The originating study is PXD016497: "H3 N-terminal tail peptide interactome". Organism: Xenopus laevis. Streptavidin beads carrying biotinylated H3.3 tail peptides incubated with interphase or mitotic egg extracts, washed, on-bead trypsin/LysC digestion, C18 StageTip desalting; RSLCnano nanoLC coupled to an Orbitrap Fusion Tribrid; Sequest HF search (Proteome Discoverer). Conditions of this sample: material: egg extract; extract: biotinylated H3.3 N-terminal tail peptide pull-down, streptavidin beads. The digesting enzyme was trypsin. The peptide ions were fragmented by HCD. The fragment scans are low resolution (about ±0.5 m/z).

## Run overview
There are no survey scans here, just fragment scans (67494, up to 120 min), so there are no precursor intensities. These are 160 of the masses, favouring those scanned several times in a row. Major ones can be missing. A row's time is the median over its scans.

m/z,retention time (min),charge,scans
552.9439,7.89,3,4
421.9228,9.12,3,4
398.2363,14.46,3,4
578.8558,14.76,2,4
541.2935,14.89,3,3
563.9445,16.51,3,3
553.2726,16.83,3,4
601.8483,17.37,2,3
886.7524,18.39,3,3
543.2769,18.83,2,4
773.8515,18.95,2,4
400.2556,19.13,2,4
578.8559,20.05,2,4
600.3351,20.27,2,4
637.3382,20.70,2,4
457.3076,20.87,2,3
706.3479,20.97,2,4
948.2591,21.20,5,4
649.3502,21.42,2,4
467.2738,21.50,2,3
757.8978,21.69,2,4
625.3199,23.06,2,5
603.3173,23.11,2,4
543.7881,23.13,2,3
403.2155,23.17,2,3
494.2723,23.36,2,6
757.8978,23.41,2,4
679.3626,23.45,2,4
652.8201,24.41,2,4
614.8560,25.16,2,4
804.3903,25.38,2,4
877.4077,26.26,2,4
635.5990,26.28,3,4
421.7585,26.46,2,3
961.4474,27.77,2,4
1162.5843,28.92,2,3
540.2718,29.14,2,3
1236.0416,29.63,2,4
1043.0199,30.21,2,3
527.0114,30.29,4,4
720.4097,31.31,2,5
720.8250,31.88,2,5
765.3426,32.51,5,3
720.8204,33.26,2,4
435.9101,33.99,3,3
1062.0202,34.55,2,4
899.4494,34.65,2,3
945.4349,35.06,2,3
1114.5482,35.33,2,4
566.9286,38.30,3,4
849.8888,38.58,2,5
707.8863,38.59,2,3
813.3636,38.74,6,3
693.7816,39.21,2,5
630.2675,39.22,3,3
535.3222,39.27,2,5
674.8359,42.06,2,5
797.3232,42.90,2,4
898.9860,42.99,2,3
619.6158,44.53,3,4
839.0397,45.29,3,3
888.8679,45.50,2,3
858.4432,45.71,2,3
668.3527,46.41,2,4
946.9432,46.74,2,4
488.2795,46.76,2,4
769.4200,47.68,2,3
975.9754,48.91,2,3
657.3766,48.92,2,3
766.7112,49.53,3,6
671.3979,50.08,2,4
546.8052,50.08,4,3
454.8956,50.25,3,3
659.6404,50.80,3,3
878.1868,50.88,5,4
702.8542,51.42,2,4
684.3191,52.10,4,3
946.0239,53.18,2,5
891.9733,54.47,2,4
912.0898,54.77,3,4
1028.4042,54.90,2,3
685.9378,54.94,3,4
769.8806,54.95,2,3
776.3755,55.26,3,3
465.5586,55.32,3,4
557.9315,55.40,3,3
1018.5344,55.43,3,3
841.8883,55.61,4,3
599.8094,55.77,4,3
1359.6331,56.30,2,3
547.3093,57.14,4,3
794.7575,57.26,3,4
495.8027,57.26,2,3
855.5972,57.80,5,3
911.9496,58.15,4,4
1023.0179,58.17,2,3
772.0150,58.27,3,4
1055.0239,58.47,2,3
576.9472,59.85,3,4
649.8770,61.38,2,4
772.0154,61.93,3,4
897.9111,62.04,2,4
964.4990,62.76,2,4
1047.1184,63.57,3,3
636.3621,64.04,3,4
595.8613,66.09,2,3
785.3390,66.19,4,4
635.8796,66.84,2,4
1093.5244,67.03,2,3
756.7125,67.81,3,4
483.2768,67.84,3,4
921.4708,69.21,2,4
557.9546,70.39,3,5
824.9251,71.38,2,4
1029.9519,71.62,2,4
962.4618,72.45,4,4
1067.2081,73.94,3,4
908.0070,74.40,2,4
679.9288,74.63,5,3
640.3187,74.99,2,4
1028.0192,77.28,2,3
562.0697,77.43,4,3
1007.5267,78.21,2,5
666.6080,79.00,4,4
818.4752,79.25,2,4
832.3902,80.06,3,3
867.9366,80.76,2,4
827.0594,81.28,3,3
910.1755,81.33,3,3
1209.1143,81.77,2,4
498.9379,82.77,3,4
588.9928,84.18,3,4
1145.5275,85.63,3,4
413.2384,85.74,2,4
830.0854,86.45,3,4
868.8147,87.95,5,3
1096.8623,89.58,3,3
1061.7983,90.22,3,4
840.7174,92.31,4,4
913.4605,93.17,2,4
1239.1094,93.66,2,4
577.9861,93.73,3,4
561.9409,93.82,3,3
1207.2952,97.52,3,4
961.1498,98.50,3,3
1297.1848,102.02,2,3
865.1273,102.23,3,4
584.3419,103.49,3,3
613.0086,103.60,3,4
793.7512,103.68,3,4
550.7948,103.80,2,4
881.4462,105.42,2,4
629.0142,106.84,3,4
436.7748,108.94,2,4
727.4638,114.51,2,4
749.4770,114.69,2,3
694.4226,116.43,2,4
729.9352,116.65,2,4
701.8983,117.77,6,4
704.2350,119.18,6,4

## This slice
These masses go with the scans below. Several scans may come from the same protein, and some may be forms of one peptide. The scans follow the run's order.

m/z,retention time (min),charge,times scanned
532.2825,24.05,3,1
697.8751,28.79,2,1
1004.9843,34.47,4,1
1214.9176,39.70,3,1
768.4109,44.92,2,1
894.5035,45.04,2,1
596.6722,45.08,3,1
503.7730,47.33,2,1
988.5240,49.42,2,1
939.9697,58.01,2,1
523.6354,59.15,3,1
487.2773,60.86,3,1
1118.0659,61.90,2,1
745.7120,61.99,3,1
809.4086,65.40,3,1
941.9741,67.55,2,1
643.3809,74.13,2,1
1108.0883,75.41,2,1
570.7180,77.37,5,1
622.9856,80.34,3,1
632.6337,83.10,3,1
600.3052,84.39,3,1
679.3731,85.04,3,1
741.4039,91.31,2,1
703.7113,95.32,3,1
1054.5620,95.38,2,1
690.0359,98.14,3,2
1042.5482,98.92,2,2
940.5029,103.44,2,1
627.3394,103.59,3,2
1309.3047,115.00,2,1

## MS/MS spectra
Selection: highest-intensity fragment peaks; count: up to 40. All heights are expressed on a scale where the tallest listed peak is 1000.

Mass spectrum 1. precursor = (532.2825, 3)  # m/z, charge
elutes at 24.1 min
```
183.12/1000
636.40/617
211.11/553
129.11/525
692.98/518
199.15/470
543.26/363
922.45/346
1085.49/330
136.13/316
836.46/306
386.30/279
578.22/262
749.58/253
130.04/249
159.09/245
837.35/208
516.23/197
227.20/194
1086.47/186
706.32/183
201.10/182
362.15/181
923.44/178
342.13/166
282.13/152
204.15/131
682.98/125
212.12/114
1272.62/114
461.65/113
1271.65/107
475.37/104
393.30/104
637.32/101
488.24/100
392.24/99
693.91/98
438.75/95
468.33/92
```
ID: PLISVYSEKGETSGK (confidence 0.99)
Protein: Large ribosomal subunit protein uL4B (rpl4-b, P02385)
Peaks accounted for:
204.15,y2 +GK
392.24,y4 +TS
578.22,y6 +GE
706.32,y7 +K
922.45,y9 +SE
461.65,y9^2
1085.49,y10 +Y
543.26,y10^2
1271.65,y12 +SV
636.40,y12^2
692.98,y13^2 +I
749.58,y14^2 +L
211.11,b2 +PL
129.11,y1-18
393.30,b4-18
183.12,a2
136.13,immonium Y
923.44,y9+i
1086.47,y10+i

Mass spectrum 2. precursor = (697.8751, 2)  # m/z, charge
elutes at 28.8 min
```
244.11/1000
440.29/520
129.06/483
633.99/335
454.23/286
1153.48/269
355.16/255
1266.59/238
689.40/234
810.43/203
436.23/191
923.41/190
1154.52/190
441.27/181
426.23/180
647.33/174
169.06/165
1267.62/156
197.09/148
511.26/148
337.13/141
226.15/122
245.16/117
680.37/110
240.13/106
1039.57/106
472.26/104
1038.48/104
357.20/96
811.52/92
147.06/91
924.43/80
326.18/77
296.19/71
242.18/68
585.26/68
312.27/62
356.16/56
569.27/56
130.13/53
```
ID: KLDDLYGTWRK (confidence 0.99)
Protein: Large ribosomal subunit protein uL4B (rpl4-b, P02385) (or a close relative)
Peaks accounted for:
147.06,y1 +K
647.33,y5
810.43,y6 +Y
923.41,y7 +L
1038.48,y8 +D
1153.48,y9 +D
1266.59,y10 +L
633.99,y10^2
242.18,b2 +KL
357.20,b3 +D
585.26,b5 +DL
129.06,y1-18
454.23,b4-18
472.26,b4 or y3-17
811.52,y6+i
924.43,y7+i
1154.52,y9+i
1267.62,y10+i

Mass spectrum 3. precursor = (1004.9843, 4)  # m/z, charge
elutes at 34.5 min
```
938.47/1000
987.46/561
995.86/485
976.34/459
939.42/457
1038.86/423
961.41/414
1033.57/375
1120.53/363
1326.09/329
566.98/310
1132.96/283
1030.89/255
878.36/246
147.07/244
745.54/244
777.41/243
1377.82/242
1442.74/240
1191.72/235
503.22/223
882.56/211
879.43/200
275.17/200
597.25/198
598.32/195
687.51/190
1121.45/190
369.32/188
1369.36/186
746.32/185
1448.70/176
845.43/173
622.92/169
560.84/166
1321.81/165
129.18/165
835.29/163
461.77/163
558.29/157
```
ID: ESREQFQQVELDSNQTRPSTTTSSSASSTNIDDLKK with an M+2 precursor (confidence 0.45); else ESREQFQQVELDSN(deam)QTRPSTTTSSSASSTNIDDLKK with an M+1 precursor (confidence 0.30); else ESREQFQQVELDSNQ(deam)TRPSTTTSSSASSTNIDDLKK with an M+1 precursor (confidence 0.10)
Protein: Cytoskeleton-associated protein 5-A-like isoform X1 (LOC108715250, A0A8J1KHR5)
Peaks accounted for (top candidate):
147.07,y1 +K
275.17,y2 +K
503.22,y4 +DL
845.43,y7 +NID
1033.57,y9 +ST
1120.53,y10 +S
560.84,y10^2
1191.72,y11 +A
1377.82,y26^2
777.41,b6
566.98,b9^2 +QQV
745.54,b12^2 +ELD
1038.86,b17^2
1326.09,b23^2
1369.36,b24^2 +S
129.18,y1-18
878.36,y17^2 or b23-18^3
1121.45,y10+i

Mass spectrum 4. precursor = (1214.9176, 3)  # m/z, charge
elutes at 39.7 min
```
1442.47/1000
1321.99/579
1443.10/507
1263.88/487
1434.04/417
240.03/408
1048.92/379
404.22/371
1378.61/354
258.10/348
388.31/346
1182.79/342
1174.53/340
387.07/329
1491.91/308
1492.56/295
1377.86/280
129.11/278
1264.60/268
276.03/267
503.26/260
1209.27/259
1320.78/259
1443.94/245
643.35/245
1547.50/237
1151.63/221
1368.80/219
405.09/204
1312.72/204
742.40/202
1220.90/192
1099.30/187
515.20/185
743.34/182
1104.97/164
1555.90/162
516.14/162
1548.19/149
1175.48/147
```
ID: EQFQQVELDSNQTRPSTTTSSSASSTNIDDLKK (confidence 0.90)
Protein: Cytoskeleton-associated protein 5-A-like isoform X1 (LOC108715250, A0A8J1KHR5)
Peaks accounted for:
388.31,y3 +LKK
503.26,y4 +D
1048.92,y20^2
1099.30,y21^2 +T
1263.88,y24^2 +SNQ
1377.86,y26^2 +LD
1442.47,y27^2 +E
1491.91,y28^2 +V
1555.90,y29^2 +Q
258.10,b2 +EQ
1182.79,b21^2
129.11,y1-18
1368.80,y26-18^2
240.03,b2-18
387.07,b3-18
515.20,b4-18
643.35,b5-18
742.40,b6-18
1547.50,b13 or y29-17^2
1209.27,parent-18^3

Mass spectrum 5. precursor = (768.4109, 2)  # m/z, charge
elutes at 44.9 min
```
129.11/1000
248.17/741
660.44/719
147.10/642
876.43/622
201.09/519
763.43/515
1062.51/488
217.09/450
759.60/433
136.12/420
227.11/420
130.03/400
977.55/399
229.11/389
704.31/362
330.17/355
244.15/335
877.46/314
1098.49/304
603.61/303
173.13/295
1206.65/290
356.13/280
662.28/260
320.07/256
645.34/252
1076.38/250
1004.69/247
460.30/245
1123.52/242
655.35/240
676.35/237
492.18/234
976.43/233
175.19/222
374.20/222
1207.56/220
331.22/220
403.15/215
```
ID: TDISDKITSDLVTK (confidence 0.99)
Protein: Cytoskeleton-associated protein 5-A-like isoform X1 (LOC108715250, A0A8J1KHR5)
Peaks accounted for:
147.10,y1 +K
248.17,y2 +T
460.30,y4 +LV
662.28,y6 +SD
763.43,y7 +T
876.43,y8 +I
1004.69,y9 +K
1206.65,y11 +SD
217.09,b2 +TD
330.17,b3 +I
1076.38,b10
129.11,y1-18
645.34,y6-17
660.44,y12^2 or b6
759.60,parent-18^2
877.46,y8+i
1207.56,y11+i

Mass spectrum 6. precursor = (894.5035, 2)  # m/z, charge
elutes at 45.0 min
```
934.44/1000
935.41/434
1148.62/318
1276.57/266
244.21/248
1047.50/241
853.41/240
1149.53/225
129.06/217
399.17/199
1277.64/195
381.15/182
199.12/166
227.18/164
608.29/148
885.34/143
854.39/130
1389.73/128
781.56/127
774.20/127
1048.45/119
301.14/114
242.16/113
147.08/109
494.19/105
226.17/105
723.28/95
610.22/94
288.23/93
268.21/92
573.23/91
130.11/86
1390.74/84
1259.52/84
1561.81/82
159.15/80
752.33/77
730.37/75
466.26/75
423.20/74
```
ID: ILATLQTIPNDAAYRK (confidence 0.99)
Protein: NADH dehydrogenase [ubiquinone] 1 alpha subcomplex subunit 5 (XELAEV_18021044mg, A0A974HRK7)
Peaks accounted for:
147.08,y1 +K
466.26,y3 +YR
608.29,y5 +AA
723.28,y6 +D
934.44,y8 +PN
1047.50,y9 +I
1148.62,y10 +T
1276.57,y11 +Q
1389.73,y12 +L
1561.81,y14 +AT
781.56,y14^2
227.18,b2 +IL
399.17,b4 +AT
129.06,y1-18
1259.52,y11-17
381.15,b4-18
494.19,b5-18
199.12,a2
885.34,parent-18^2
935.41,y8+i
1048.45,y9+i
1149.53,y10+i
1277.64,y11+i
1390.74,y12+i

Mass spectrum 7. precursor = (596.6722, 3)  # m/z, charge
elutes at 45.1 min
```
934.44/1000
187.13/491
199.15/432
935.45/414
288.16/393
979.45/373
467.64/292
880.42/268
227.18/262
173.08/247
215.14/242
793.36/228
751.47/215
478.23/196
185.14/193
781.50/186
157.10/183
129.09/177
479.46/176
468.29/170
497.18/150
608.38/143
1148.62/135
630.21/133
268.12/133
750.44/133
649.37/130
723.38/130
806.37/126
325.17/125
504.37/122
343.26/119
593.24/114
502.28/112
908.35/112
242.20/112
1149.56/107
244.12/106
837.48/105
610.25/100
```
The same neutral mass as scan 6, at another charge and at about the same time. Shared peaks include that scan's b2, y5, y6, y8, y10 and y14^2.
ID: ILATLQTIPNDAAYRK (confidence 0.90)
Protein: NADH dehydrogenase [ubiquinone] 1 alpha subcomplex subunit 5 (XELAEV_18021044mg, A0A974HRK7)
Peaks accounted for:
608.38,y5
723.38,y6 +D
837.48,y7 +N
934.44,y8 +P
1148.62,y10 +TI
781.50,y14^2
227.18,b2 +IL
129.09,y1-18
199.15,a2
467.64,y8^2 or b9-18^2
935.45,y8+i
1149.56,y10+i

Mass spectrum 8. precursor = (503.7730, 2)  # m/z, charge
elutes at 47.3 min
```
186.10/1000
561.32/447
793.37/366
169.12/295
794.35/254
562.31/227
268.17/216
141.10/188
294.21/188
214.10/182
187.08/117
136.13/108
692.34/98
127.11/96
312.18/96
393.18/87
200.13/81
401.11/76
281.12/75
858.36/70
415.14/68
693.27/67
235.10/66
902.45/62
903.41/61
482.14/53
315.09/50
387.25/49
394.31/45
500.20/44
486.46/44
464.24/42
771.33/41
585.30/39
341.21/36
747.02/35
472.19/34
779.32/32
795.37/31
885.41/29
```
ID: NVTMPAVFK (confidence 0.99)
Protein: Large ribosomal subunit protein uL4B (rpl4-b, P02385)
Peaks accounted for:
294.21,y2 +FK
393.18,y3 +V
464.24,y4 +A
561.32,y5 +P
281.12,y5^2
692.34,y6 +M
793.37,y7 +T
214.10,b2 +NV
315.09,b3 +T
186.10,a2

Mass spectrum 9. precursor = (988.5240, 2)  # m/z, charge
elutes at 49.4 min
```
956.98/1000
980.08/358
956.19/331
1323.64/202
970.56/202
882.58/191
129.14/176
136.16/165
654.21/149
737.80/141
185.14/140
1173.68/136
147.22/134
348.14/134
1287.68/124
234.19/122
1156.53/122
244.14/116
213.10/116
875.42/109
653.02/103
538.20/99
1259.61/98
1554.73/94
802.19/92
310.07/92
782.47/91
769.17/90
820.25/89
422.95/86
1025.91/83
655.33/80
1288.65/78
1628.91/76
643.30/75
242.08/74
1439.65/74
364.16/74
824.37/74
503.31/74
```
ID: LVAEYLNGAVREEAINSK (confidence 0.90)
Protein: Large ribosomal subunit protein mL43 (XELAEV_18034646mg, A0A974CEV2)
Peaks accounted for:
147.22,y1 +K
234.19,y2 +S
348.14,y3 +N
1173.68,y11
1287.68,y12 +N
782.47,y14^2 +YL
882.58,y16^2 +AE
213.10,b2 +LV
1628.91,b15
129.14,y1-18
643.30,y6-18
1156.53,y11-17
185.14,a2
136.16,immonium Y
1288.65,y12+i

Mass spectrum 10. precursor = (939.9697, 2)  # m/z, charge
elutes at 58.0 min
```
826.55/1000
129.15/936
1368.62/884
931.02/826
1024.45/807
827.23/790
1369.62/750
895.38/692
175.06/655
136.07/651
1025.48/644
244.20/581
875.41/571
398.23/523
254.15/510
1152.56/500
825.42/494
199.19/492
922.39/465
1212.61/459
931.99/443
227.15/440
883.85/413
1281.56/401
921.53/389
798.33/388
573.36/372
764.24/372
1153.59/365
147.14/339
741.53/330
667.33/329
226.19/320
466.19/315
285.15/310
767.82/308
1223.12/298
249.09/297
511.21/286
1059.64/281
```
ID: LLGNLSEKEMSMLEER (confidence 0.99)
Protein: Cytoskeleton-associated protein 5-A-like isoform X1 (LOC108715250, A0A8J1KHR5)
Peaks accounted for:
175.06,y1 +R
764.24,y6
895.38,y7 +M
1024.45,y8 +E
1152.56,y9 +K
1281.56,y10 +E
1368.62,y11 +S
741.53,y12^2 +L
798.33,y13^2 +N
227.15,b2 +LL
398.23,b4 +GN
511.21,b5 +L
667.33,b12^2
199.19,a2
931.02,parent-18^2
1025.48,y8+i
1153.59,y9+i
1369.62,y11+i

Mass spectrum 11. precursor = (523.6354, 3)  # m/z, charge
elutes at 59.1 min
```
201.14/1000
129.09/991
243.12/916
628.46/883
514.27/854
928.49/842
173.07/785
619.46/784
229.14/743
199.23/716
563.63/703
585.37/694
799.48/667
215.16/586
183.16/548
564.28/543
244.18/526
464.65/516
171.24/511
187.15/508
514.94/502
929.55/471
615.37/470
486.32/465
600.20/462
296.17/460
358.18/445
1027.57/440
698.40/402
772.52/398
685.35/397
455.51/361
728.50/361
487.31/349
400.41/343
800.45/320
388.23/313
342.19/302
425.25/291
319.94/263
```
ID: EALEVVETLVKNPK (confidence 0.99)
Protein: Cytoskeleton-associated protein 5-A-like isoform X1 (LOC108715250, A0A8J1KHR5)
Peaks accounted for:
244.18,y2 +PK
358.18,y3 +N
486.32,y4 +K
585.37,y5 +V
698.40,y6 +L
799.48,y7 +T
400.41,y7^2
928.49,y8 +E
464.65,y8^2
1027.57,y9 +V
514.27,y9^2
564.28,y10^2 +V
628.46,y11^2 +E
685.35,y12^2 +L
201.14,b2 +EA
129.09,y1-18
296.17,b3-18
425.25,b4-18
173.07,a2
800.45,y7+i
929.55,y8+i

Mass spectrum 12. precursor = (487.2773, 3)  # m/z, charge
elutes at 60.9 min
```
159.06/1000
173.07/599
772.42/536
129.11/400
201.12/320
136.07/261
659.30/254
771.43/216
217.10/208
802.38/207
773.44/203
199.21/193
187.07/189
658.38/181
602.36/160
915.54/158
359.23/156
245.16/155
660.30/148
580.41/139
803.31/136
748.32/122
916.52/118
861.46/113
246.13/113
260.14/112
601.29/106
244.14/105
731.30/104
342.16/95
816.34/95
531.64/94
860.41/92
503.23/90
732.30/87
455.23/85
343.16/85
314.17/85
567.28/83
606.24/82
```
ID: SVNPFLAEVDKLK (confidence 0.99)
Protein: Cytoskeleton-associated protein 5-A-like isoform X1 (LOC108715250, A0A8J1KHR5)
Peaks accounted for:
260.14,y2 +LK
503.23,y4 +DK
602.36,y5 +V
731.30,y6 +E
802.38,y7 +A
915.54,y8 +L
531.64,y9^2 +F
580.41,y10^2 +P
187.07,b2 +SV
658.38,b6
601.29,b11^2
129.11,y1-18
159.06,a2
803.31,y7+i
916.52,y8+i

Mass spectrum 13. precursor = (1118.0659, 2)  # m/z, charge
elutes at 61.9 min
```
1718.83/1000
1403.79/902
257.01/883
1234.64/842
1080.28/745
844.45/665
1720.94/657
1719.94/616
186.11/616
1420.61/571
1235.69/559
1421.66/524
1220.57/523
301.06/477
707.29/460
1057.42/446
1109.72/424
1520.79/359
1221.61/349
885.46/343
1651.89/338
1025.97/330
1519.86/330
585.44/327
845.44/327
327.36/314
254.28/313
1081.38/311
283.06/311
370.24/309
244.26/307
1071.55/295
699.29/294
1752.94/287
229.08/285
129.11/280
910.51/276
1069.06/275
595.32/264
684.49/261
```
ID: NAALNTMVTVYNVHGEQVFK (confidence 0.99)
Protein: Cytoskeleton-associated protein 5-A-like isoform X1 (LOC108715250, A0A8J1KHR5)
Peaks accounted for:
707.29,y6
844.45,y7 +H
1057.42,y9 +NV
1220.57,y10 +Y
1420.61,y12 +TV
1519.86,y13 +V
1025.97,y18^2
186.11,b2 +NA
257.01,b3 +A
370.24,b4 +L
585.44,b6 +NT
129.11,y1-18
699.29,b7-17
229.08,a3
845.44,y7+i
1221.61,y10+i
1421.66,y12+i
1520.79,y13+i

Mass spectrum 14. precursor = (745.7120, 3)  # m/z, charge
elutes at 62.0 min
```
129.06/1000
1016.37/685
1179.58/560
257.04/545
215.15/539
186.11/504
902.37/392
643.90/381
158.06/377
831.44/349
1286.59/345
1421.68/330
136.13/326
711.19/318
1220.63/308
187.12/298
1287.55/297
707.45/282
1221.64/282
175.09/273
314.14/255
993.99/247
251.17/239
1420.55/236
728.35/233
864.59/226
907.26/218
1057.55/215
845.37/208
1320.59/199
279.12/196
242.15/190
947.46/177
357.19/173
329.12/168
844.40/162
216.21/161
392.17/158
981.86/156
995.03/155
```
Same neutral mass as scan 13, at another charge and at about the same time. Recurring here: scan 13's b2, b3, y6, y7, y9, y10 and y12.
ID: NAALNTMVTVYNVHGEQVFK (confidence 0.90)
Protein: Cytoskeleton-associated protein 5-A-like isoform X1 (LOC108715250, A0A8J1KHR5)
Peaks accounted for:
707.45,y6
844.40,y7 +H
1057.55,y9 +NV
1220.63,y10 +Y
1420.55,y12 +TV
711.19,y12^2
186.11,b2 +NA
257.04,b3 +A
158.06,a2
129.06,y1-18 or b3^2
136.13,immonium Y
1221.64,y10+i

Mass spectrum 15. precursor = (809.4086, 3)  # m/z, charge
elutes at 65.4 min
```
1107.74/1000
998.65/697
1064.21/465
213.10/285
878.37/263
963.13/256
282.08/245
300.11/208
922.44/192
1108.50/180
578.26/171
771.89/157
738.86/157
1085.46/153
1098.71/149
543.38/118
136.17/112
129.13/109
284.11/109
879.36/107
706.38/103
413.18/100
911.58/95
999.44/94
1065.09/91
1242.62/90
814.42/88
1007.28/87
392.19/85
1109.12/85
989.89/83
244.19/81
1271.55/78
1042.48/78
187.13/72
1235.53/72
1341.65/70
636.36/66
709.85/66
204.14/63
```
Against scan 1, this peptide measures about 831.38 Da heavier. Shared peaks include scan 1's y2, y4, y6, y7, y9, y10, y10^2 and y12. Shifted by that mass: that scan's b2 to 1042.48 (b10 here).
ID: (ac)-AVSMACARPLISVYSEKGETSGK (confidence 0.99)
Protein: Large ribosomal subunit protein uL4B (rpl4-b, P02385)
Peaks accounted for:
204.14,y2 +GK
392.19,y4 +TS
578.26,y6 +GE
706.38,y7 +K
922.44,y9 +SE
1085.46,y10 +Y
543.38,y10^2
1271.55,y12 +SV
911.58,y17^2
963.13,y18^2 +C
998.65,y19^2 +A
1064.21,y20^2 +M
709.85,y20^3
1107.74,y21^2 +S
738.86,y21^3
771.89,y22^3 +V
213.10,b2 +(ac)-AV
300.11,b3 +S
1042.48,b10
1242.62,b12 +IS
1341.65,b13 +V
129.13,y1-18
187.13,y2-17
1098.71,y21-18^2
282.08,b3-18
413.18,b4-18
814.42,b8-18
136.17,immonium Y

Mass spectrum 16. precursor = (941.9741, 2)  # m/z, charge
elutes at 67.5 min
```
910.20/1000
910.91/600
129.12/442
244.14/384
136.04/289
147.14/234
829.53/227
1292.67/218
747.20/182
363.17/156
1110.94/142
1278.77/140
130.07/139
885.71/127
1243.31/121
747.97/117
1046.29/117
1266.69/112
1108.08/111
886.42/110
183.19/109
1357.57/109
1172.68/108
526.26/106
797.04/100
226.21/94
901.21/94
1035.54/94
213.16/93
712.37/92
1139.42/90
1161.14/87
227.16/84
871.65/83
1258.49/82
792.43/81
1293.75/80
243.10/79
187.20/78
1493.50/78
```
ID: (ac)-AVSM(ox)ACARPLISVYSEK (confidence 0.99)
Protein: Large ribosomal subunit protein uL4B (rpl4-b, P02385) (or a close relative)
Peaks accounted for:
147.14,y1 +K
363.17,y3 +SE
526.26,y4 +Y
712.37,y6 +SV
1035.54,y9 +PLI
792.43,y14^2
885.71,y16^2 +VS
213.16,b2 +(ac)-AV
1258.49,b12
1357.57,b13 +V
129.12,y1-18
136.04,immonium Y

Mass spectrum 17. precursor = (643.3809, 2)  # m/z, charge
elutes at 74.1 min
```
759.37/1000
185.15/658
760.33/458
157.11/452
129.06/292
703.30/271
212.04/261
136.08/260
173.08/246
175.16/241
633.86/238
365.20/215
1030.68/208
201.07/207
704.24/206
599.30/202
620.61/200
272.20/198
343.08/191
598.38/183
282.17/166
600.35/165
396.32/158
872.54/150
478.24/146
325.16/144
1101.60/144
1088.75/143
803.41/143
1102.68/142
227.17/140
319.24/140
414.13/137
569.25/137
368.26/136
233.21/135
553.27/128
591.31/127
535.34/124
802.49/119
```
ID: LAASALPALIMSK (confidence 0.99)
Protein: Large ribosomal subunit protein uL4B (rpl4-b, P02385) (or a close relative)
Peaks accounted for:
365.20,y3 +MSK
478.24,y4 +I
591.31,y5 +L
759.37,y7 +PA
872.54,y8 +L
1030.68,y10 +SA
1101.60,y11 +A
185.15,b2 +LA
343.08,b4 +AS
414.13,b5 +A
129.06,y1-18
325.16,b4-18
396.32,b5-18
157.11,a2
760.33,y7+i

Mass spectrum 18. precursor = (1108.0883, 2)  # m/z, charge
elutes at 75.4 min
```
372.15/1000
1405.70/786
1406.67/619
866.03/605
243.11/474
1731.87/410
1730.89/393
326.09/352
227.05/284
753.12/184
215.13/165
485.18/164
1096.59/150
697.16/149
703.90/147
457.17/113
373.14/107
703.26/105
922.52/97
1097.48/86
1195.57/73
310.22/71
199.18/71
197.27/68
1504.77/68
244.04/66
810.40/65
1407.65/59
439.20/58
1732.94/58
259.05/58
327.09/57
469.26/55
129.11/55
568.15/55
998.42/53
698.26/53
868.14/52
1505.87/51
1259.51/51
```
ID: IEEIPEVPLVVEDKVESYK (confidence 0.99)
Protein: Large ribosomal subunit protein uL4B (rpl4-b, P02385) (or a close relative)
Peaks accounted for:
310.22,y2 +YK
1096.59,y9
1195.57,y10 +V
1405.70,y12 +PL
703.26,y12^2
1504.77,y13 +V
753.12,y13^2
1730.89,y15 +PE
866.03,y15^2
922.52,y16^2 +I
243.11,b2 +IE
372.15,b3 +E
485.18,b4 +I
810.40,b7 +PEV
129.11,y1-18
215.13,a2
457.17,a4
373.14,b3+i
1097.48,y9+i
1406.67,y12+i
1505.87,y13+i
1731.87,y15+i

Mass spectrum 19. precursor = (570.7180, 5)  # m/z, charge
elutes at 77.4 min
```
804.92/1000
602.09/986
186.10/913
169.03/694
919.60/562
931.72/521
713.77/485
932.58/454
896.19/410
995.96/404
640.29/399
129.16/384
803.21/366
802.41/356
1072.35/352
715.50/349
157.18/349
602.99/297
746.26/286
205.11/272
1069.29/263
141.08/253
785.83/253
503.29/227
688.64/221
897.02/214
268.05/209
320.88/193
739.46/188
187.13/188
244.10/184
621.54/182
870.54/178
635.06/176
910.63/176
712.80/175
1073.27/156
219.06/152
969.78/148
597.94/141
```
ID: NVTMPAVFKAPIRPDIVNFVHTNLR (confidence 0.90)
Protein: Large ribosomal subunit protein uL4B (rpl4-b, P02385)
Peaks accounted for:
503.29,y4
640.29,y5 +H
320.88,y5^2
739.46,y6 +V
712.80,y12^2
896.19,y15^2 +PIR
931.72,y16^2 +A
621.54,y16^3
995.96,y17^2 +K
1069.29,y18^2 +F
746.26,y19^3 +V
802.41,y21^3 +PA
713.77,b13^2
157.18,y1-18
186.10,a2

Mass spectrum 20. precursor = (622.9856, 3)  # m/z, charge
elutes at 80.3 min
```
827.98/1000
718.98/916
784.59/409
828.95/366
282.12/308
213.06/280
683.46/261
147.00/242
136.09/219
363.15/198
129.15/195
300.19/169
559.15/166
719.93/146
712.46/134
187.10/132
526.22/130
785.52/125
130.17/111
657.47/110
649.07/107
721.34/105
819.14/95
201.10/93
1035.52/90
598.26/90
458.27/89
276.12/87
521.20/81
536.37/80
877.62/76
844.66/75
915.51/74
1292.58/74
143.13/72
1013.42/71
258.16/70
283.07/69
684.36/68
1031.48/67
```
Compared with scan 16, this peptide measures about 16.00 Da lighter. The peaks in common include scan 16's b2, y1, y3, y4, y6 and y9. Moved by the same mass, divided by the ion's charge: that scan's y14^2 to 784.59, y16^2 to 877.62.
ID: (ac)-AVSMACARPLISVYSEK (confidence 0.99)
Protein: Large ribosomal subunit protein uL4B (rpl4-b, P02385) (or a close relative)
Peaks accounted for:
147.00,y1 +K
276.12,y2 +E
363.15,y3 +S
526.22,y4 +Y
712.46,y6 +SV
1035.52,y9 +PLI
683.46,y12^2 +CAR
718.98,y13^2 +A
784.59,y14^2 +M
827.98,y15^2 +S
877.62,y16^2 +V
213.06,b2 +(ac)-AV
300.19,b3 +S
129.15,y1-18
258.16,y2-18
282.12,b3-18
136.09,immonium Y

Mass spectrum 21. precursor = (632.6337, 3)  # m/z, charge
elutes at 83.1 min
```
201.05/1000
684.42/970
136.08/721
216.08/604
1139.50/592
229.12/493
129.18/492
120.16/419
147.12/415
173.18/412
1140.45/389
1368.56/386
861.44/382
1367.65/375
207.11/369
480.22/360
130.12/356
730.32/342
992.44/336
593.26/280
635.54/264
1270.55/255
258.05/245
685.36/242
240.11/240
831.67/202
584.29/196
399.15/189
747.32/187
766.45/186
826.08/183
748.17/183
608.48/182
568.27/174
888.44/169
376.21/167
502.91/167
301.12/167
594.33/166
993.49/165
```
ID: SQEALPMFMMHIGFEK (confidence 0.99)
Protein: Cytoskeleton-associated protein 5-A-like isoform X1 (LOC108715250, A0A8J1KHR5)
Peaks accounted for:
147.12,y1 +K
480.22,y4 +GFE
593.26,y5 +I
730.32,y6 +H
861.44,y7 +M
992.44,y8 +M
1139.50,y9 +F
1270.55,y10 +M
635.54,y10^2
1367.65,y11 +P
684.42,y11^2
216.08,b2 +SQ
173.18,b3^2 +E
258.05,y2-18
399.15,b4-17
120.16,immonium F
993.49,y8+i
1140.45,y9+i
1368.56,y11+i

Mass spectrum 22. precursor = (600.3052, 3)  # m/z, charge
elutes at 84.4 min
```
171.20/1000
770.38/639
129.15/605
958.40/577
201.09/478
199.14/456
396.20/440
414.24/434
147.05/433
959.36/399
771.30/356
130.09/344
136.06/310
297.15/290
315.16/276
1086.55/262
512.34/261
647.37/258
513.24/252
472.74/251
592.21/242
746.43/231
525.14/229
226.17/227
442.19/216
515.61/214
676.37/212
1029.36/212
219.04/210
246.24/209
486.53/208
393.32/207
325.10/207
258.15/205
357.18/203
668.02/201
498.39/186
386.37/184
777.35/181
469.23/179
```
ID: VVGVSAVTGAGMDDFFVK (confidence 0.99)
Protein: GPN-loop GTPase (gpn1.L, Q3KQ86)
Peaks accounted for:
147.05,y1 +K
246.24,y2 +V
393.32,y3 +F
770.38,y6 +DDF
958.40,y8 +GM
1086.55,y10 +GA
199.14,b2 +VV
442.19,b5 +GVS
357.18,b8^2 +AVT
777.35,b16^2
129.15,y1-18
171.20,a2
414.24,a5
515.61,y9^2 or b12^2
1029.36,y9 or b12
771.30,y6+i
959.36,y8+i

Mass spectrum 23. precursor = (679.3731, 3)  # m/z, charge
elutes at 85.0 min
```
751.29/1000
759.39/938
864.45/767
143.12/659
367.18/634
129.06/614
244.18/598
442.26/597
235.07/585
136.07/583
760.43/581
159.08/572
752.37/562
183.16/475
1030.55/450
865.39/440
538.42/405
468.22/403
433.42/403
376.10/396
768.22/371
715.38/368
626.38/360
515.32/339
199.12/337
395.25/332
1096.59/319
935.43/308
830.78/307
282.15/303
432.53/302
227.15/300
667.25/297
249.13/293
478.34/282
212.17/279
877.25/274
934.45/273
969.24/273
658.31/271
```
Compared with scan 17, the neutral mass is about 750.35 Da heavier. Shared peaks include scan 17's y4, y7 and y10. Shifted by that mass: that scan's b2 to 935.43 (b9 here).
ID: RYAVCSALAASALPALIMSK (confidence 0.90)
Protein: Large ribosomal subunit protein uL4B (rpl4-b, P02385) (or a close relative)
Peaks accounted for:
183.16,y3^2 +MSK
478.34,y4 +I
759.39,y7 +PAL
1030.55,y10 +SAL
751.29,b7
376.10,b7^2
864.45,b8 +L
935.43,b9 +A
468.22,b9^2
129.06,a1 or y1-18
136.07,immonium Y
752.37,b7+i
760.43,y7+i
865.39,b8+i

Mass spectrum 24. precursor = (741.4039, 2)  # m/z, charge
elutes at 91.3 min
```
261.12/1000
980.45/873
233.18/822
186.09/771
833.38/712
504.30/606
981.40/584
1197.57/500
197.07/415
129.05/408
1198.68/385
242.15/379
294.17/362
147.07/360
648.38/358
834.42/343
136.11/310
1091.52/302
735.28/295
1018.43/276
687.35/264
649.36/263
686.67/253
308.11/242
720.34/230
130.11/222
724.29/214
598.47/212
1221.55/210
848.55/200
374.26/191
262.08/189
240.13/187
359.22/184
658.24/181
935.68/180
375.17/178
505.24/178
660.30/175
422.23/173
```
ID: ANVSDFLAEIFKK (confidence 0.98)
Protein: Cytoskeleton-associated protein 5-A-like isoform X1 (LOC108715250, A0A8J1KHR5)
Peaks accounted for:
147.07,y1 +K
422.23,y3 +FK
735.28,y6 +AEI
848.55,y7 +L
1197.57,y10 +SDF
186.09,b2 +AN
129.05,y1-18
359.22,y6-18^2
1198.68,y10+i

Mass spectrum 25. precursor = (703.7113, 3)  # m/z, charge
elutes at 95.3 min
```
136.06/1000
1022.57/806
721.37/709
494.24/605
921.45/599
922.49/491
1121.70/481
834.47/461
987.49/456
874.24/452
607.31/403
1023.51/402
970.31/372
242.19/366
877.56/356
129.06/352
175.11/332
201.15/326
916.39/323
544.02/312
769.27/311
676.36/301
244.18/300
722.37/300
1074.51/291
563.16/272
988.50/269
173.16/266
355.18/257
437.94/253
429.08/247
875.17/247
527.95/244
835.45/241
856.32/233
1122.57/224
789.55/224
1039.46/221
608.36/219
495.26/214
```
ID: QYSLGPNGGIVTSLNLFATR with an M+1 precursor (confidence 0.90)
Protein: GPN-loop GTPase (gpn1.L, Q3KQ86)
Peaks accounted for:
175.11,y1 +R
494.24,y4 +FAT
607.31,y5 +L
721.37,y6 +N
834.47,y7 +L
921.45,y8 +S
1022.57,y9 +T
1121.70,y10 +V
874.24,b9
437.94,b9^2
987.49,b10 +I
544.02,b11^2 +V
856.32,b9-18 or y17-18^2
136.06,immonium Y
495.26,y4+i
722.37,y6+i
835.45,y7+i
875.17,b9+i
988.50,b10+i
1023.51,y9+i
1122.57,y10+i

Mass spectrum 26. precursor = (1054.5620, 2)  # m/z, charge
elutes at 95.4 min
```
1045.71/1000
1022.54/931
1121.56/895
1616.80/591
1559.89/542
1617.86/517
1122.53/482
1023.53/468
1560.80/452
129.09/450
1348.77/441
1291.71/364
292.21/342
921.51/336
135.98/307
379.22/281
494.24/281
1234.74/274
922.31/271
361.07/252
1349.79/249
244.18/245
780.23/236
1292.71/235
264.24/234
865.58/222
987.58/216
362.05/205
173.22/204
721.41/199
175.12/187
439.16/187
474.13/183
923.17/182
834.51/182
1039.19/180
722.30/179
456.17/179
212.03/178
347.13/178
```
ID: QYSLGPNGGIVTSLNLFATR (confidence 0.99)
Protein: GPN-loop GTPase (gpn1.L, Q3KQ86)
Peaks accounted for:
175.12,y1 +R
347.13,y3 +AT
494.24,y4 +F
721.41,y6 +NL
834.51,y7 +L
921.51,y8 +S
1022.54,y9 +T
1121.56,y10 +V
1234.74,y11 +I
1291.71,y12 +G
1348.77,y13 +G
1559.89,y15 +PN
1616.80,y16 +G
865.58,y17^2 +L
292.21,b2 +QY
379.22,b3 +S
987.58,b10
361.07,b3-18
474.13,b4-18
264.24,a2
1045.71,parent-18^2
135.98,immonium Y
1023.53,y9+i
1122.53,y10+i
1292.71,y12+i
1349.79,y13+i
1560.80,y15+i
1617.86,y16+i

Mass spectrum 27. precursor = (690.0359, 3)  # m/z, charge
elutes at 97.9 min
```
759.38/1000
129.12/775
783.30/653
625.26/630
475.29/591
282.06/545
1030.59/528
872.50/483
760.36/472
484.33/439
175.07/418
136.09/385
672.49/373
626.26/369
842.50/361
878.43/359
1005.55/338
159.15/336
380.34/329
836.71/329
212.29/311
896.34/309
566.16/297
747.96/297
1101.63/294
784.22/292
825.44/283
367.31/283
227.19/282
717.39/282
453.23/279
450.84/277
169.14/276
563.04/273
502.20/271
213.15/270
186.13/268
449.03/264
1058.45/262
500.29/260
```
ID: RYAVC(diox)SALAASALPALIMSK (confidence 0.35)
Protein: Large ribosomal subunit protein uL4B (rpl4-b, P02385) (or a close relative), if the peptide is right
Peaks accounted for:
759.38,y7
380.34,y7^2
872.50,y8 +L
1030.59,y10 +SA
1101.63,y11 +A
625.26,b5
783.30,b7 +SA
896.34,b8 +L
449.03,b8^2
484.33,b9^2 +A
563.04,b11^2 +AS
878.43,b8-18
129.12,a1 or y1-18
136.09,immonium Y
760.36,y7+i
784.22,b7+i

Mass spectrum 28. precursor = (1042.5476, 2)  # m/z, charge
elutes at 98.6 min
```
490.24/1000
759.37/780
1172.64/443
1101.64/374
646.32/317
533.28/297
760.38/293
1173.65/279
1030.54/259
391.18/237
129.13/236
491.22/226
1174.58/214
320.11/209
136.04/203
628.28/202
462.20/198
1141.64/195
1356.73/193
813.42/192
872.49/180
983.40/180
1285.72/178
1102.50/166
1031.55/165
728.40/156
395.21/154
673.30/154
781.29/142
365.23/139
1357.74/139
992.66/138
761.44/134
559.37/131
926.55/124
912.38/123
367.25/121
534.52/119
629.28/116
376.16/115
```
Relative to scan 23, the neutral mass is about 47.98 Da heavier. Recurring here: scan 23's y7 and y10. Moved by the same mass: that scan's b8 to 912.38, b9 to 983.40.
ID: RYAVC(triox)SALAASALPALIMSK (confidence 0.85)
Protein: Large ribosomal subunit protein uL4B (rpl4-b, P02385) (or a close relative)
Peaks accounted for:
365.23,y3 +MSK
759.37,y7
872.49,y8 +L
1030.54,y10 +SA
1101.64,y11 +A
1172.64,y12 +A
1285.72,y13 +L
1356.73,y14 +A
320.11,b2 +RY
391.18,b3 +A
490.24,b4 +V
728.40,b6 +C(triox)S
912.38,b8 +AL
983.40,b9 +A
1141.64,b11 +AS
781.29,b7-18
129.13,a1
462.20,a4
136.04,immonium Y
491.22,b4+i
760.38,y7+i
1031.55,y10+i
1102.50,y11+i
1173.65,y12+i
1357.74,y14+i

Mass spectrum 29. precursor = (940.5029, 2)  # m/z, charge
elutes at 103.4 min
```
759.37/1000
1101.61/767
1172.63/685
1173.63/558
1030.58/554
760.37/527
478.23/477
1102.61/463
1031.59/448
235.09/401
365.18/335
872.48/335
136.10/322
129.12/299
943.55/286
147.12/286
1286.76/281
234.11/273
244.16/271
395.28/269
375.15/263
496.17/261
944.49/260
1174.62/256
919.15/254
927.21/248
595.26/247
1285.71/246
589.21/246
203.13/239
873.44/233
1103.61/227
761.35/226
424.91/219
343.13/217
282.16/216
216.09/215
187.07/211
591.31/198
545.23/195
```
Against scan 23, this peptide measures about 156.11 Da lighter. Shared peaks include scan 23's y4, y7 and y10. Moved by the same mass: that scan's b7 to 595.26 (b6 here).
ID: YAVCSALAASALPALIMSK (confidence 0.99)
Protein: Large ribosomal subunit protein uL4B (rpl4-b, P02385) (or a close relative)
Peaks accounted for:
147.12,y1 +K
234.11,y2 +S
365.18,y3 +M
478.23,y4 +I
591.31,y5 +L
759.37,y7 +PA
872.48,y8 +L
943.55,y9 +A
1030.58,y10 +S
1101.61,y11 +A
1172.63,y12 +A
1285.71,y13 +L
235.09,b2 +YA
595.26,b6
129.12,y1-18
216.09,y2-18
496.17,a5
760.37,y7+i
873.44,y8+i
1031.59,y10+i
1102.61,y11+i
1173.63,y12+i

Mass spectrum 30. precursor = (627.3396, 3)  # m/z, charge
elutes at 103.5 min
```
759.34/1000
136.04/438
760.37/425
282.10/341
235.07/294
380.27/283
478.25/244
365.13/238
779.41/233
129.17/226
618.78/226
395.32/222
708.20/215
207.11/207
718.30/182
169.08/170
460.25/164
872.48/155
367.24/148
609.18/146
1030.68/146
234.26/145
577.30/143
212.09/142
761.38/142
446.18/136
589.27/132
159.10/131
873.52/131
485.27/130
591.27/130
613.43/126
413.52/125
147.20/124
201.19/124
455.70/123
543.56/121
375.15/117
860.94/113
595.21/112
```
The same neutral mass as scan 29, in a different charge state and at about the same time. The peaks in common include that scan's y1, y2, y3, y4, y5, y7, y8 and y10.
ID: YAVCSALAASALPALIMSK (confidence 0.99)
Protein: Large ribosomal subunit protein uL4B (rpl4-b, P02385) (or a close relative)
Peaks accounted for:
147.20,y1 +K
234.26,y2 +S
365.13,y3 +M
478.25,y4 +I
591.27,y5 +L
759.34,y7 +PA
380.27,y7^2
872.48,y8 +L
1030.68,y10 +SA
235.07,b2 +YA
595.21,b6
708.20,b7 +L
779.41,b8 +A
577.30,b6-18
207.11,a2
460.25,y4-18 or b10-18^2
136.04,immonium Y
760.37,y7+i

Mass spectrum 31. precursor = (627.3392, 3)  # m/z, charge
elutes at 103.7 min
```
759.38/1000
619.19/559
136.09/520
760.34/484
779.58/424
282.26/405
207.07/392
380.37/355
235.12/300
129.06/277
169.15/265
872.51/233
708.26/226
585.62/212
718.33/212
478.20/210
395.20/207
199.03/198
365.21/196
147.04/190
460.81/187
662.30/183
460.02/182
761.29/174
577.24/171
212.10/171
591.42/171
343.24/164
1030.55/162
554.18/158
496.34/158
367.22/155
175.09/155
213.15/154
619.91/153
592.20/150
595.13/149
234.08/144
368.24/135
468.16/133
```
Same precursor as scan 30 and at about the same time. Shared peaks include scan 30's y2, y3, y4, y5, y7, y7^2, y8 and y10.
ID: YAVCSALAASALPALIMSK (confidence 0.99)
Protein: Large ribosomal subunit protein uL4B (rpl4-b, P02385) (or a close relative)
Peaks accounted for:
147.04,y1 +K
234.08,y2 +S
365.21,y3 +M
478.20,y4 +I
591.42,y5 +L
662.30,y6 +A
759.38,y7 +P
380.37,y7^2
872.51,y8 +L
1030.55,y10 +SA
235.12,b2 +YA
595.13,b6
708.26,b7 +L
129.06,y1-18
577.24,b6-18
207.07,a2
136.09,immonium Y
760.34,y7+i

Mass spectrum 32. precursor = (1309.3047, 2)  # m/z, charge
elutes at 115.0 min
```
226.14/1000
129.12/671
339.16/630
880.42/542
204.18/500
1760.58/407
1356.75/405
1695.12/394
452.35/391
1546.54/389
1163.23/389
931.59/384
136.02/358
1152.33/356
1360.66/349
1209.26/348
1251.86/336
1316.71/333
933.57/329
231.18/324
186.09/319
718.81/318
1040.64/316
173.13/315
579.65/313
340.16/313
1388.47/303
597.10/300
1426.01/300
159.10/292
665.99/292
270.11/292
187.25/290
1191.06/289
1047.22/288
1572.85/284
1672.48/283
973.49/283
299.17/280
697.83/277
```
ID: no reliable match

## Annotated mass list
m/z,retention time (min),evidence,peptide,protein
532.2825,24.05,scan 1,PLISVYSEKGETSGK,rpl4-b
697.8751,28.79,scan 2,KLDDLYGTWRK,rpl4-b (or a close relative)
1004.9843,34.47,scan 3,ESREQFQQVELDSNQTRPSTTTSSSASSTNIDDLKK with an M+2 precursor (uncertain),Cytoskeleton-associated protein 5-A-like isoform X1 (A0A8J1KHR5)
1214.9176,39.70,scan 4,EQFQQVELDSNQTRPSTTTSSSASSTNIDDLKK,Cytoskeleton-associated protein 5-A-like isoform X1 (A0A8J1KHR5)
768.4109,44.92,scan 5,TDISDKITSDLVTK,Cytoskeleton-associated protein 5-A-like isoform X1 (A0A8J1KHR5)
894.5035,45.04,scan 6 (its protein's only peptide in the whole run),ILATLQTIPNDAAYRK,NADH dehydrogenase [ubiquinone] 1 alpha subcomplex subunit 5 (A0A974HRK7) (rests on one peptide)
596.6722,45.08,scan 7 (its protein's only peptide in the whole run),ILATLQTIPNDAAYRK,NADH dehydrogenase [ubiquinone] 1 alpha subcomplex subunit 5 (A0A974HRK7) (rests on one peptide)
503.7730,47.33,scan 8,NVTMPAVFK,rpl4-b
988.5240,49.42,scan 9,LVAEYLNGAVREEAINSK,Large ribosomal subunit protein mL43 (A0A974CEV2)
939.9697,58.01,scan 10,LLGNLSEKEMSMLEER,Cytoskeleton-associated protein 5-A-like isoform X1 (A0A8J1KHR5)
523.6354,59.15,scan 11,EALEVVETLVKNPK,Cytoskeleton-associated protein 5-A-like isoform X1 (A0A8J1KHR5)
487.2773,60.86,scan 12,SVNPFLAEVDKLK,Cytoskeleton-associated protein 5-A-like isoform X1 (A0A8J1KHR5)
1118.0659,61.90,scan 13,NAALNTMVTVYNVHGEQVFK,Cytoskeleton-associated protein 5-A-like isoform X1 (A0A8J1KHR5)
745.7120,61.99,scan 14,NAALNTMVTVYNVHGEQVFK,Cytoskeleton-associated protein 5-A-like isoform X1 (A0A8J1KHR5)
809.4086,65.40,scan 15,(ac)-AVSMACARPLISVYSEKGETSGK,rpl4-b
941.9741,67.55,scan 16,(ac)-AVSM(ox)ACARPLISVYSEK,rpl4-b (or a close relative)
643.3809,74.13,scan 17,LAASALPALIMSK,rpl4-b (or a close relative)
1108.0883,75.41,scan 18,IEEIPEVPLVVEDKVESYK,rpl4-b (or a close relative)
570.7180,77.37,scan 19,NVTMPAVFKAPIRPDIVNFVHTNLR,rpl4-b
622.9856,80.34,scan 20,(ac)-AVSMACARPLISVYSEK,rpl4-b (or a close relative)
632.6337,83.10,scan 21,SQEALPMFMMHIGFEK,Cytoskeleton-associated protein 5-A-like isoform X1 (A0A8J1KHR5)
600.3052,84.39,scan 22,VVGVSAVTGAGMDDFFVK,gpn1.L
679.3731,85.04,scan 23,RYAVCSALAASALPALIMSK,rpl4-b (or a close relative)
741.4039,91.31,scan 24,ANVSDFLAEIFKK,Cytoskeleton-associated protein 5-A-like isoform X1 (A0A8J1KHR5)
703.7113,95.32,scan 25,QYSLGPNGGIVTSLNLFATR with an M+1 precursor,gpn1.L
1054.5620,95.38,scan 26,QYSLGPNGGIVTSLNLFATR,gpn1.L
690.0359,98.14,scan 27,RYAVC(diox)SALAASALPALIMSK (only a guess),"rpl4-b (or a close relative), if the peptide is right"
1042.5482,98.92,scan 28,RYAVC(triox)SALAASALPALIMSK,rpl4-b (or a close relative)
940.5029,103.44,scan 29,YAVCSALAASALPALIMSK,rpl4-b (or a close relative)
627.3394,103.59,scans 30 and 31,YAVCSALAASALPALIMSK,rpl4-b (or a close relative)
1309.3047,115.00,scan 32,not assigned,-

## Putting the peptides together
- Scans 1, 2, 8, 15, 16, 17, 18, 19, 20, 23, 28, 29, 30 and 31: 10 peptides of Large ribosomal subunit protein uL4B (rpl4-b, P02385). These scans cover residues 2-49, 125-144, 148-166 and 263-273 of its 401 residues. 6 of the peptides could also come from a close relative. Scan 27 may belong here too.
- Scans 3, 4, 5, 10, 11, 12, 13, 14, 21 and 24: 9 peptides of Cytoskeleton-associated protein 5-A-like isoform X1 (LOC108715250, A0A8J1KHR5). These scans cover residues 297-310, 473-485, 852-865, 1035-1050, 1413-1448, 1863-1875 and 2024-2059 of its 2069 residues.
- Scans 22, 25 and 26: 2 peptides of GPN-loop GTPase (gpn1.L, Q3KQ86). These scans cover residues 72-91 and 230-247 of its 364 residues.